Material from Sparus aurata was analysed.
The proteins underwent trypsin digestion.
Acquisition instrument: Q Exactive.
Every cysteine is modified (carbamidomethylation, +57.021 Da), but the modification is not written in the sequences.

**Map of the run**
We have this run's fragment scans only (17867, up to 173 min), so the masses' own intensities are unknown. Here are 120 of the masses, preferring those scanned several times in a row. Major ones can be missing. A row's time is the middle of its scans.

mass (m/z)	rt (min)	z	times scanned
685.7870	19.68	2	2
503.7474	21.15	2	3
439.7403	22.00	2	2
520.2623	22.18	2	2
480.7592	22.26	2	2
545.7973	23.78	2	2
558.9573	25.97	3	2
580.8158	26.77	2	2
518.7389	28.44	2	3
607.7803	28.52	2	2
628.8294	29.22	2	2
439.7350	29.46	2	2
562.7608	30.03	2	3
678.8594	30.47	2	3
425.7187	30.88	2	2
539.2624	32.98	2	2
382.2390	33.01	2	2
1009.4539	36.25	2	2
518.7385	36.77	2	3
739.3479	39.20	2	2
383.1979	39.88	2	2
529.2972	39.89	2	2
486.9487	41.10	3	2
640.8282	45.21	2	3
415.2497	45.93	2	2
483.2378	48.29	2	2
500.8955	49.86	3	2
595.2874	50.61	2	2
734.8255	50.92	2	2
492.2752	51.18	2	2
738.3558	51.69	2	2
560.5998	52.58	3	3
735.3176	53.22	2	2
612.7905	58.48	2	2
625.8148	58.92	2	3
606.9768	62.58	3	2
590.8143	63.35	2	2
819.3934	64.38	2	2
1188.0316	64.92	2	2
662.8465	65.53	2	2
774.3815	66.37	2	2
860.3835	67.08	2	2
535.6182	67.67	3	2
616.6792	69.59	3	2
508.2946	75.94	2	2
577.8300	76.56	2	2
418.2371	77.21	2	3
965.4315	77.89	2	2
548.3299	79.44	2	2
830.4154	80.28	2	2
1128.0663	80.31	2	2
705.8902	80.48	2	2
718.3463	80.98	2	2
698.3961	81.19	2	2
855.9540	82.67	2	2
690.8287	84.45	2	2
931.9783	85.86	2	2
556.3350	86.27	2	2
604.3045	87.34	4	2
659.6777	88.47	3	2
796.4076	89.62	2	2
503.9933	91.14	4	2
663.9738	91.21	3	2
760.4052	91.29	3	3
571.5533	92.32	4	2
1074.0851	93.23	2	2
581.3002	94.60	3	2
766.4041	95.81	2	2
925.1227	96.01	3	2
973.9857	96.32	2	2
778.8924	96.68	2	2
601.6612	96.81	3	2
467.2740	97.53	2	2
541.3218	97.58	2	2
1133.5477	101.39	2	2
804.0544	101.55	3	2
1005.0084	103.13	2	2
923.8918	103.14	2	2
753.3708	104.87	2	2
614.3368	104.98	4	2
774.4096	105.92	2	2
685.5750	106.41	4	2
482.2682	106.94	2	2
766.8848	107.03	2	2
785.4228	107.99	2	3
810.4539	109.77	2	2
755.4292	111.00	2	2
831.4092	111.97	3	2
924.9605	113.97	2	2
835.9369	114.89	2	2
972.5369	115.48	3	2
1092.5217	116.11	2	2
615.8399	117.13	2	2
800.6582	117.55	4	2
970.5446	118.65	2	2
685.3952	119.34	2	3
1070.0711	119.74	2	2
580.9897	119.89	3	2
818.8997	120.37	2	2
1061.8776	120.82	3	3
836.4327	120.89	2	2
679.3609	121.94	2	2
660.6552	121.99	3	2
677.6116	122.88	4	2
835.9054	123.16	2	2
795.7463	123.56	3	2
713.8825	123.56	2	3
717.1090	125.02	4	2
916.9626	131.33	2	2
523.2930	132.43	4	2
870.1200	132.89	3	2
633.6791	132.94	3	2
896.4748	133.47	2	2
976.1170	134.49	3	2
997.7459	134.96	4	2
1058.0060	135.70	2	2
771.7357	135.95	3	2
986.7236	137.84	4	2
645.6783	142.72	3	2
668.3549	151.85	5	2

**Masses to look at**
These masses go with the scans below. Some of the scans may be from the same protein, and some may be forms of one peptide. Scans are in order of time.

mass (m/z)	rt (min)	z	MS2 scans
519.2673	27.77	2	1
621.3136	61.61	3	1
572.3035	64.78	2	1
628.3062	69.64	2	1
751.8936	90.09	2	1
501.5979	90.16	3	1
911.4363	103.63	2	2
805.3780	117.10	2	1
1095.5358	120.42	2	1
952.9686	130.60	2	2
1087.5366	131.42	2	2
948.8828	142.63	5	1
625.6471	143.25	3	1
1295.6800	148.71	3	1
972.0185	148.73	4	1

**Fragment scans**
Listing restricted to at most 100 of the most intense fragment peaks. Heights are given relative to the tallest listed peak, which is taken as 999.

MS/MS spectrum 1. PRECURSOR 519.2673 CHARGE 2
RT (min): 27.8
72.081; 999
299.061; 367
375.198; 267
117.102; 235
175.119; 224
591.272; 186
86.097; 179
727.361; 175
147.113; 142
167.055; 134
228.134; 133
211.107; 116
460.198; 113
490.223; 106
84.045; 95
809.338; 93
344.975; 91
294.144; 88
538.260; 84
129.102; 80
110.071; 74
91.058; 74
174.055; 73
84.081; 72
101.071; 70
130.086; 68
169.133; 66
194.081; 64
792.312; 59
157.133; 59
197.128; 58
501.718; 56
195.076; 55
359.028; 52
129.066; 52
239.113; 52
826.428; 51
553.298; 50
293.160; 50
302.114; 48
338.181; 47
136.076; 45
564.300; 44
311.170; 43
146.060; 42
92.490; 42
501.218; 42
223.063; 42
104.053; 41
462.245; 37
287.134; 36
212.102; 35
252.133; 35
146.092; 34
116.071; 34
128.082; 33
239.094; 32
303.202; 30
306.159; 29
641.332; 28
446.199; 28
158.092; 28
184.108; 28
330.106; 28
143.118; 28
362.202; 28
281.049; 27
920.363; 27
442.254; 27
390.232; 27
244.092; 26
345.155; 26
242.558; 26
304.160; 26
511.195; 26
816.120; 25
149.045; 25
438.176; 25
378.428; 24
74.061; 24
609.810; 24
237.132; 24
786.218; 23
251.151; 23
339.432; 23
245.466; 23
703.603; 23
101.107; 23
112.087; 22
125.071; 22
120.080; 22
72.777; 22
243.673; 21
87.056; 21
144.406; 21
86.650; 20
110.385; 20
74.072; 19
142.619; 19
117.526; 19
Proposed peptide: NPVSSYSGVK
Assignment confidence: near certain
Interpreted peaks: y1 at 147.113; y3 at 303.202; y4 at 390.232; y5 at 553.298; y7 at 727.361; y8 at 826.428; y9(2+) at 462.245; b2 at 212.102; b3 at 311.170; y1-H2O at 129.102; y1-NH3 at 130.086; b2-NH3 at 195.076; b3-H2O at 293.160; b3-NH3 at 294.144; a1 at 87.056; a2 at 184.108; imm V at 72.081; imm K-NH3 at 84.081; imm K at 101.107; imm Y at 136.076

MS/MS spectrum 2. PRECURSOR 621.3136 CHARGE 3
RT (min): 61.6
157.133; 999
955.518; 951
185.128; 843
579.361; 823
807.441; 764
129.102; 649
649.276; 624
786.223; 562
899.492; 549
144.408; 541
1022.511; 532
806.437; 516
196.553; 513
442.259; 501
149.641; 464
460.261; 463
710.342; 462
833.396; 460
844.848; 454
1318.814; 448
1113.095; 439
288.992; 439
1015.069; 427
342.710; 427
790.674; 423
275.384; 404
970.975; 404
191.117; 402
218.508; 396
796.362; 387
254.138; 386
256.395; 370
Proposed peptide: LHQQQKHENQMRER
Assignment confidence: long shot
Other contenders: EEEVRTQESSSSLPRK - long shot
Interpreted peaks, taking the likeliest candidate: y3 at 460.261; y6 at 833.396; b4(2+) at 254.138; y3-H2O at 442.259

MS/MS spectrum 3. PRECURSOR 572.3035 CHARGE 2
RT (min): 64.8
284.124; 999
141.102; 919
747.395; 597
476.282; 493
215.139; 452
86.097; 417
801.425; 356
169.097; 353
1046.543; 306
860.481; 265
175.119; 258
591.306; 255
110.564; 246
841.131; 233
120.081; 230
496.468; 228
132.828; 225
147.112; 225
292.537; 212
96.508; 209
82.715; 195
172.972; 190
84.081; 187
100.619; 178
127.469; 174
Proposed peptide: PADLGVDLTSR
Assignment confidence: near certain
Interpreted peaks: y1 at 175.119; y4 at 476.282; y5 at 591.306; y7 at 747.395; y8 at 860.481; y10 at 1046.543; b2 at 169.097; b3 at 284.124; a2 at 141.102; LT internal at 215.139; imm L/I at 86.097

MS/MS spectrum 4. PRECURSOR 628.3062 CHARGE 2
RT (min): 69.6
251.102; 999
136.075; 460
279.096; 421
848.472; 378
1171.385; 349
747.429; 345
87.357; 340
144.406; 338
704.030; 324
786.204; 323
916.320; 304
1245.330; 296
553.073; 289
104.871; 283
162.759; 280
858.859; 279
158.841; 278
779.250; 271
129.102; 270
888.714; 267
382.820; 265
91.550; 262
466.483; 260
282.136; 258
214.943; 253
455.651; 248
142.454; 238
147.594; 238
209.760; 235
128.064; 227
Proposed peptide: DYETASLSEIK
Assignment confidence: very likely
Interpreted peaks: y7 at 747.429; y8 at 848.472; b2 at 279.096; y1-H2O at 129.102; a2 at 251.102; imm Y at 136.075

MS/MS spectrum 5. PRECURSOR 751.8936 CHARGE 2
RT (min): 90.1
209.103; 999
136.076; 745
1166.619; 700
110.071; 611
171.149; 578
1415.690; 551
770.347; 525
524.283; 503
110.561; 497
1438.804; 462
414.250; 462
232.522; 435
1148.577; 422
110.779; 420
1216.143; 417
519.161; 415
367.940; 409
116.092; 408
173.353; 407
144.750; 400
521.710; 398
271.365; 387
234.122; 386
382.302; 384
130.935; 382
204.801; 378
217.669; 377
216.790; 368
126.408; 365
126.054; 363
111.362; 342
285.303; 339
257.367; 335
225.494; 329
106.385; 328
Proposed peptide: AHQGLLLMDTTFR
Assignment confidence: very likely
Interpreted peaks: y4 at 524.283; y6 at 770.347; y10 at 1166.619; b2 at 209.103; imm H at 110.071

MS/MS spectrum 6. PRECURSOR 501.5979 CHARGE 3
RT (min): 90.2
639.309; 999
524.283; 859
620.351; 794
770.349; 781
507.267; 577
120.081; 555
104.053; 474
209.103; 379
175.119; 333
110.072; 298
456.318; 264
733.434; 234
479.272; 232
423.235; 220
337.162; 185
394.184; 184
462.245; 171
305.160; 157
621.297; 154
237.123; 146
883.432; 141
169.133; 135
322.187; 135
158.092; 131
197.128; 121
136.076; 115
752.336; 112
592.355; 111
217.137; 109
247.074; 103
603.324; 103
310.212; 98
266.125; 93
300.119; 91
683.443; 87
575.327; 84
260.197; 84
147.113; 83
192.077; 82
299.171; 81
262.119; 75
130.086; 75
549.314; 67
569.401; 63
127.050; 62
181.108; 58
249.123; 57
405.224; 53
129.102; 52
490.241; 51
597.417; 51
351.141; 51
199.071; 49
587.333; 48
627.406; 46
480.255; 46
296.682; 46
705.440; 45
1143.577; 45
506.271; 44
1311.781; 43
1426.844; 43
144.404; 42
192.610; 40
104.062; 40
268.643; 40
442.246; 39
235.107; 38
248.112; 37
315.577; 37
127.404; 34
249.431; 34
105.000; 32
The same neutral mass as scan 5, at another charge and at about the same time. Recurring here: scan 5's b2, y4 and y6.
Proposed peptide: AHQGLLLMDTTFR
Assignment confidence: near certain
Interpreted peaks: y1 at 175.119; y2 at 322.187; y3 at 423.235; y4 at 524.283; y5 at 639.309; y6 at 770.349; y7 at 883.432; b2 at 209.103; b3 at 337.162; b4 at 394.184; b5 at 507.267; b6 at 620.351; b7 at 733.434; y1-NH3 at 158.092; y2-NH3 at 305.160; y3-H2O at 405.224; y4-H2O at 506.271; y5-H2O at 621.297; y6-H2O at 752.336; b5-NH3 at 490.241; b6-NH3 at 603.324; a2 at 181.108; a5 at 479.272; a6 at 592.355; a7 at 705.440; MD internal at 247.074; TF internal at 249.123; HQ internal at 266.125; QGL internal at 299.171; imm M at 104.053; imm H at 110.072; imm F at 120.081

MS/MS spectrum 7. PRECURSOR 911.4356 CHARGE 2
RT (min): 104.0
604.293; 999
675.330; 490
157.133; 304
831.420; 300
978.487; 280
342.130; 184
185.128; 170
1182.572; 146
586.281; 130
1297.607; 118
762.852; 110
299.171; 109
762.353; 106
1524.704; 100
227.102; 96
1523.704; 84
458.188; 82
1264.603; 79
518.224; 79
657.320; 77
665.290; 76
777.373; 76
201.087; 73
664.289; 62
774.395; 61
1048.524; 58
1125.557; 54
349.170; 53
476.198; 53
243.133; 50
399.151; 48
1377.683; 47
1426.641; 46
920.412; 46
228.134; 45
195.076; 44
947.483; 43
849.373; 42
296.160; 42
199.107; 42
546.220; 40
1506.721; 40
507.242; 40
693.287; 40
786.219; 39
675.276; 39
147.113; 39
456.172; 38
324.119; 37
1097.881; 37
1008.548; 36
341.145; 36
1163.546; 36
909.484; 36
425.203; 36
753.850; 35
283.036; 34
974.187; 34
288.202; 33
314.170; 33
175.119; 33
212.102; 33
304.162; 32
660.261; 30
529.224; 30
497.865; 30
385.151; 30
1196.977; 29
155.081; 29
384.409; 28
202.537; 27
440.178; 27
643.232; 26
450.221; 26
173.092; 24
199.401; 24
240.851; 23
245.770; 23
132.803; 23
Proposed peptide: AINPEN(deam)GFFGVAPGTSDK
Assignment confidence: near certain
Interpreted peaks: y1 at 147.113; y3 at 349.170; y4 at 450.221; y5 at 507.242; y6 at 604.293; y7 at 675.330; y8 at 774.395; y9 at 831.420; y10 at 978.487; y11 at 1125.557; y12 at 1182.572; y13 at 1297.607; y14 at 1426.641; y15 at 1523.704; y15(2+) at 762.353; b2 at 185.128; b3 at 299.171; y6-H2O at 586.281; y7-H2O at 657.320; a2 at 157.133; PG internal at 155.081; PE-CO internal at 199.107; NP internal at 212.102; PE internal at 227.102; IN internal at 228.134; FGV internal at 304.162; PEN(deam)-H2O internal at 324.119; NPE internal at 341.145; PEN(deam) internal at 342.130; PEN(deam)G internal at 399.151; NPEN(deam) internal at 456.172; PGTSD internal at 458.188; PEN(deam)GF internal at 546.220; PEN(deam)GFF internal at 693.287; y15(2+) M+1 at 762.852; y15 M+1 at 1524.704

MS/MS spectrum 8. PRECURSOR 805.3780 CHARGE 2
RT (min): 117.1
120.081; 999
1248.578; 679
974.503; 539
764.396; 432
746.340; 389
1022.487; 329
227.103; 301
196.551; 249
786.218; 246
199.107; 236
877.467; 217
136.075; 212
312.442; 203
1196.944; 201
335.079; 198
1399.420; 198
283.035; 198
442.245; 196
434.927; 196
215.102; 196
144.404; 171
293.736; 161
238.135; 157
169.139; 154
Proposed peptide: (ac)-ATFPEYIAQNEER
Assignment confidence: very likely
Interpreted peaks: y6 at 746.340; y8 at 1022.487; y10 at 1248.578; b2 at 215.102; imm F at 120.081; imm Y at 136.075

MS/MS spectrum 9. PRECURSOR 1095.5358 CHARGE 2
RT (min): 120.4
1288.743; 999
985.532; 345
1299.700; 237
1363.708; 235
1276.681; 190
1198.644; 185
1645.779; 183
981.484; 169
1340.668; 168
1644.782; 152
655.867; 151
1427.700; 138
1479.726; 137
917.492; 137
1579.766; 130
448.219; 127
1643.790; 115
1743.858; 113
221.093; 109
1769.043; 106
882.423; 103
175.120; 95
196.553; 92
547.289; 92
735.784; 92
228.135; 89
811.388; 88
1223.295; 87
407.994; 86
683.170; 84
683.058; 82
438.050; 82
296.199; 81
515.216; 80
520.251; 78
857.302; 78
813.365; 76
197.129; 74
Proposed peptide: YGVQVTDSPYVVASM(ox)GIMTR
Assignment confidence: toss-up
Other contenders: YGVQVTDSPYVVASMGIM(ox)TR - toss-up
Interpreted peaks, taking the likeliest candidate: y1 at 175.120; y7 at 811.388; y8 at 882.423; y9 at 981.484; y12 at 1340.668; y13 at 1427.700; y15 at 1643.790; b2 at 221.093; b4 at 448.219; b5 at 547.289; y9-CH4SO at 917.492; y12-CH4SO at 1276.681; y13-CH4SO at 1363.708; y15 M+1 at 1644.782; y15 M+2 at 1645.779

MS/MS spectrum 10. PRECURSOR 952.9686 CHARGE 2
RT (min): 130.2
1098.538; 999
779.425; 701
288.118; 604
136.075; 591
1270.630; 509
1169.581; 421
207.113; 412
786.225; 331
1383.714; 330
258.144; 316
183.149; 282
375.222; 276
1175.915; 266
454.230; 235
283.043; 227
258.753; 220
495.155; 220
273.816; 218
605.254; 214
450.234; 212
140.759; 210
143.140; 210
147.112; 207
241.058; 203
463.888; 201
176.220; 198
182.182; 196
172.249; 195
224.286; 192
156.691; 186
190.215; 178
Proposed peptide: AYSEALTAFGN(deam)GSLFVEK
Assignment confidence: very likely
Interpreted peaks: y1 at 147.112; y3 at 375.222; y7 at 779.425; y10 at 1098.538; y11 at 1169.581; y12 at 1270.630; y13 at 1383.714; y2-H2O at 258.144; a2 at 207.113; SEA internal at 288.118; imm Y at 136.075

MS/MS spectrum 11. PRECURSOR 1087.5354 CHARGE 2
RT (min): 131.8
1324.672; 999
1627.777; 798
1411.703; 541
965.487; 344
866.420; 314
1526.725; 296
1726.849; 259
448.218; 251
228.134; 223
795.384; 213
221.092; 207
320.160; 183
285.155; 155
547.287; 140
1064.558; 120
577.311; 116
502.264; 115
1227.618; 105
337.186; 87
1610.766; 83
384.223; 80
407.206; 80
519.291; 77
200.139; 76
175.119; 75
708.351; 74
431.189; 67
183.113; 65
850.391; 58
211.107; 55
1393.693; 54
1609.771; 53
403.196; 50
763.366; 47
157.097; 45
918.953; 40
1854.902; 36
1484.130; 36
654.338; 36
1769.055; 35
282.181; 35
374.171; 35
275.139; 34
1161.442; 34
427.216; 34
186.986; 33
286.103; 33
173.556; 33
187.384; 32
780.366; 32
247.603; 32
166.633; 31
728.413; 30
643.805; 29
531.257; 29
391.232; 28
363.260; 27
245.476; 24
Proposed peptide: YGVQVTDSPYVVASMGIMTR
Assignment confidence: near certain
Interpreted peaks: y1 at 175.119; y3 at 407.206; y5 at 577.311; y6 at 708.351; y7 at 795.384; y8 at 866.420; y9 at 965.487; y10 at 1064.558; y11 at 1227.618; y12 at 1324.672; y13 at 1411.703; y14 at 1526.725; y15 at 1627.777; y16 at 1726.849; y17 at 1854.902; b2 at 221.092; b3 at 320.160; b4 at 448.218; b5 at 547.287; b7 at 763.366; b8 at 850.391; y13-H2O at 1393.693; y15-H2O at 1609.771; y17-H2O(2+) at 918.953; b4-NH3 at 431.189; a5 at 519.291; GV internal at 157.097; VQ-CO internal at 200.139; VQ internal at 228.134; GVQ internal at 285.155; GVQV internal at 384.223; y15-H2O M+1 at 1610.766

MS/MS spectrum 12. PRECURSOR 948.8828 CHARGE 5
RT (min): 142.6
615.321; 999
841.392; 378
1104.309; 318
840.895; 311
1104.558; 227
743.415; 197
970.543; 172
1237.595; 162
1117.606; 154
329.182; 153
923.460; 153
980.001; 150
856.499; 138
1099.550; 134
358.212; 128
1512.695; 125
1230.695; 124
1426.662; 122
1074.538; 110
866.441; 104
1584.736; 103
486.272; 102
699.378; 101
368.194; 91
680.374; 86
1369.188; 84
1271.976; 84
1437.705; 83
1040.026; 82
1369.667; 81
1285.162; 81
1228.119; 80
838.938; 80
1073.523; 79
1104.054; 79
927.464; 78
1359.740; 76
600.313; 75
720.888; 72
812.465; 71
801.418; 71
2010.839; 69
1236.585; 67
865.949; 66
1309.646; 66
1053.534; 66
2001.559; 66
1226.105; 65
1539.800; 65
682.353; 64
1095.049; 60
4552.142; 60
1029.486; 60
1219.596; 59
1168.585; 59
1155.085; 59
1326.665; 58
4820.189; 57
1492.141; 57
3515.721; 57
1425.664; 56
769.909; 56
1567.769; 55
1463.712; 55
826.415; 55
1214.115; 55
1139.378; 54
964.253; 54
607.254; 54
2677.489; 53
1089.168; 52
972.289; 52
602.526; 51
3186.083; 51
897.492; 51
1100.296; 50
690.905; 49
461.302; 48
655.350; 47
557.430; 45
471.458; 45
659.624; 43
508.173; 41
Proposed peptide: TNIPFLQNVLSNHQFLHSTVDTQFIDENQELFNLKPTQNR
Assignment confidence: very likely
Interpreted peaks: y5 at 615.321; y6 at 743.415; y7 at 856.499; y8 at 970.543; y9 at 1117.606; y10 at 1230.695; y11 at 1359.740; y11(2+) at 680.374; y13(2+) at 801.418; y14(2+) at 865.949; y15(2+) at 923.460; y16(2+) at 980.001; y17(2+) at 1053.534; y23(2+) at 1369.188; y24(2+) at 1437.705; y26(2+) at 1567.769; y33(3+) at 1309.646; b3 at 329.182; IPF internal at 358.212; PFLQ internal at 486.272; PFLQN internal at 600.313; PFLQNV internal at 699.378

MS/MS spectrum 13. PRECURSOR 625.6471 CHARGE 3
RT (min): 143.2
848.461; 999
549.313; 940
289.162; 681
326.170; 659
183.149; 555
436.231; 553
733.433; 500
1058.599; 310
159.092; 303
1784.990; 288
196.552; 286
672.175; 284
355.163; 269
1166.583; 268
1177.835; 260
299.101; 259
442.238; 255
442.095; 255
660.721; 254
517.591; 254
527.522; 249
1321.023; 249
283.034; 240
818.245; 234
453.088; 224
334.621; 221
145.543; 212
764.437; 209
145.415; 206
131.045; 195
Proposed peptide: WESEEGVPIDAIIFGGR
Assignment confidence: very likely
Interpreted peaks: y3 at 289.162; y4 at 436.231; y5 at 549.313; y7 at 733.433; y8 at 848.461; y10 at 1058.599; PID internal at 326.170; imm W at 159.092

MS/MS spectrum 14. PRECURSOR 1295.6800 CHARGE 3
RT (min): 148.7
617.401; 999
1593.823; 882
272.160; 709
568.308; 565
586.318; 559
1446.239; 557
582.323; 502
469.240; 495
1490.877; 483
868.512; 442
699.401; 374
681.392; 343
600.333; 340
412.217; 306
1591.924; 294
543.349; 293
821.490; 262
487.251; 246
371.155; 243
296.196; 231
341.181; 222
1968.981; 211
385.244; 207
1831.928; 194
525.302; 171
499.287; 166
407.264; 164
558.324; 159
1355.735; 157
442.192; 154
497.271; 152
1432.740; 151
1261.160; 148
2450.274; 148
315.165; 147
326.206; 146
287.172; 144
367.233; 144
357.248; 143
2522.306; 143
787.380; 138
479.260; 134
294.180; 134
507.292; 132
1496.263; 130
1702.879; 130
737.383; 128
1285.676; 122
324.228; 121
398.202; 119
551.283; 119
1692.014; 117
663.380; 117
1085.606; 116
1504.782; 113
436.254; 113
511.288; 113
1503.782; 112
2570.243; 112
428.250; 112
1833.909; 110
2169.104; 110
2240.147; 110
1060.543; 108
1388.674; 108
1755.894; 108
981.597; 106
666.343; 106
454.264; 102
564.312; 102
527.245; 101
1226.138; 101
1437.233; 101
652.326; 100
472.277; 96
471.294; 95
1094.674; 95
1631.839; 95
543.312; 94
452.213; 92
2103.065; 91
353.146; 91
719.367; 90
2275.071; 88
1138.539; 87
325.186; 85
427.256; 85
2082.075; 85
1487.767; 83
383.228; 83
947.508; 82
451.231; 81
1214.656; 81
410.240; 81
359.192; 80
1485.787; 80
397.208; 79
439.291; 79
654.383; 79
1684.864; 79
Proposed peptide: SLAISAGVPVVPGTDAPIASLHEAQAFAETYGFPIIFK
Assignment confidence: very likely
Interpreted peaks: y2 at 294.180; y3 at 407.264; y5 at 617.401; y7 at 821.490; y9 at 1085.606; y10 at 1214.656; y11 at 1285.676; y12 at 1432.740; y13 at 1503.782; y14 at 1631.839; y15 at 1702.879; y16 at 1831.928; y17 at 1968.981; y18 at 2082.075; y19 at 2169.104; y20 at 2240.147; y22 at 2450.274; y23(2+) at 1261.160; y27(2+) at 1446.239; y30(2+) at 1593.823; b3 at 272.160; b4 at 385.244; b5 at 472.277; b6 at 543.312; b7 at 600.333; b8 at 699.401; y13-H2O at 1485.787; y15-H2O at 1684.864; y27-H2O(2+) at 1437.233; b4-H2O at 367.233; b5-H2O at 454.264; b6-H2O at 525.302; b7-H2O at 582.323; b8-H2O at 681.392; a4 at 357.248; VPV internal at 296.196; SAGV internal at 315.165; PII internal at 324.228; AGVP internal at 325.186; PGTD internal at 371.155; DAPI internal at 397.208; PGTDA internal at 442.192; LHEA internal at 451.231; FPII internal at 471.294; y13 M+1 at 1504.782

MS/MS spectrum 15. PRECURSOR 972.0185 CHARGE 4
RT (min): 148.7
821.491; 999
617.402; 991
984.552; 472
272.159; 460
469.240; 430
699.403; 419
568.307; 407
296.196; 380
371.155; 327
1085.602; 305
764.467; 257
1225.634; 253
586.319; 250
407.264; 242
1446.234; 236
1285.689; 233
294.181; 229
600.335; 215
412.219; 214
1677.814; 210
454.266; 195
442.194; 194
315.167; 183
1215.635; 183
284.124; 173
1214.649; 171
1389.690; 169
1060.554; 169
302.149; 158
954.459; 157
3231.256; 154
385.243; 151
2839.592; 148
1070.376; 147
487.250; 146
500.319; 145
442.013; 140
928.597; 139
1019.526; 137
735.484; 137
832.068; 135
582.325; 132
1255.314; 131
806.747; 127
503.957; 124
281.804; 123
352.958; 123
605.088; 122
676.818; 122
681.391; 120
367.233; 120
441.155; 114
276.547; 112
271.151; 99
The same neutral mass as scan 14, at another charge and at about the same time. Recurring here: scan 14's y2, y3, y5, y7, y9, y10, y11 and y27(2+).
Proposed peptide: SLAISAGVPVVPGTDAPIASLHEAQAFAETYGFPIIFK
Assignment confidence: very likely
Interpreted peaks: y2 at 294.181; y3 at 407.264; y5 at 617.402; y6 at 764.467; y7 at 821.491; y8 at 984.552; y9 at 1085.602; y10 at 1214.649; y11 at 1285.689; y22(2+) at 1225.634; y27(2+) at 1446.234; b3 at 272.159; b4 at 385.243; b7 at 600.335; b8 at 699.403; b4-H2O at 367.233; b5-H2O at 454.266; b7-H2O at 582.325; b8-H2O at 681.391; DAP internal at 284.124; VPV internal at 296.196; GFP internal at 302.149; SAGV internal at 315.167; PGTD internal at 371.155; PGTDA internal at 442.194

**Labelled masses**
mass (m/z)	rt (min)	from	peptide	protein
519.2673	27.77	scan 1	NPVSSYSGVK	Interferon-induced protein with tetratricopeptide repeats 1-like (A0A671URK2)
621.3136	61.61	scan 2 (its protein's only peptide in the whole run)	LHQQQKHENQMRER (only a guess)	a variant or close relative of SLK, if the peptide is right (rests on one peptide)
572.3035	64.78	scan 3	PADLGVDLTSR	ETFB
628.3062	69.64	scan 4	DYETASLSEIK	ACTN1
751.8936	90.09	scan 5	AHQGLLLMDTTFR	Pyruvate carboxylase (A0A671YZ76)
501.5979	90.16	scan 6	AHQGLLLMDTTFR	Pyruvate carboxylase (A0A671YZ76)
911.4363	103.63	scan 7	AINPEN(deam)GFFGVAPGTSDK	phosphoenolpyruvate carboxykinase (GTP) (A0A671VLK4)
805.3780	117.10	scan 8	(ac)-ATFPEYIAQNEER	sec23a
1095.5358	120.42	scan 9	YGVQVTDSPYVVASM(ox)GIMTR (site uncertain)	a variant or close relative of phosphoenolpyruvate carboxykinase (GTP) (A0A671VLK4)
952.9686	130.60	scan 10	AYSEALTAFGN(deam)GSLFVEK	Pyruvate carboxylase (A0A671YZ76)
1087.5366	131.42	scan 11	YGVQVTDSPYVVASMGIMTR	a variant or close relative of phosphoenolpyruvate carboxykinase (GTP) (A0A671VLK4)
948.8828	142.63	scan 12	TNIPFLQNVLSNHQFLHSTVDTQFIDENQELFNLKPTQNR	Pyruvate carboxylase (A0A671YZ76)
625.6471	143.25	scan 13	WESEEGVPIDAIIFGGR	phosphoenolpyruvate carboxykinase (GTP) (A0A671VLK4)
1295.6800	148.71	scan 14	SLAISAGVPVVPGTDAPIASLHEAQAFAETYGFPIIFK	Pyruvate carboxylase (A0A671YZ76)
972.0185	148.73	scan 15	SLAISAGVPVVPGTDAPIASLHEAQAFAETYGFPIIFK	Pyruvate carboxylase (A0A671YZ76)

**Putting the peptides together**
- Scans 5, 6, 10, 12, 14 and 15: 4 peptides of Pyruvate carboxylase (PC, A0A671YZ76). These scans cover residues 164-201, 227-244, 464-503 and 566-578 of its 1186 residues.
- Scans 7, 9, 11 and 13: 3 peptides of phosphoenolpyruvate carboxykinase (GTP) (LOC115570473, A0A671VLK4) or of its close relatives.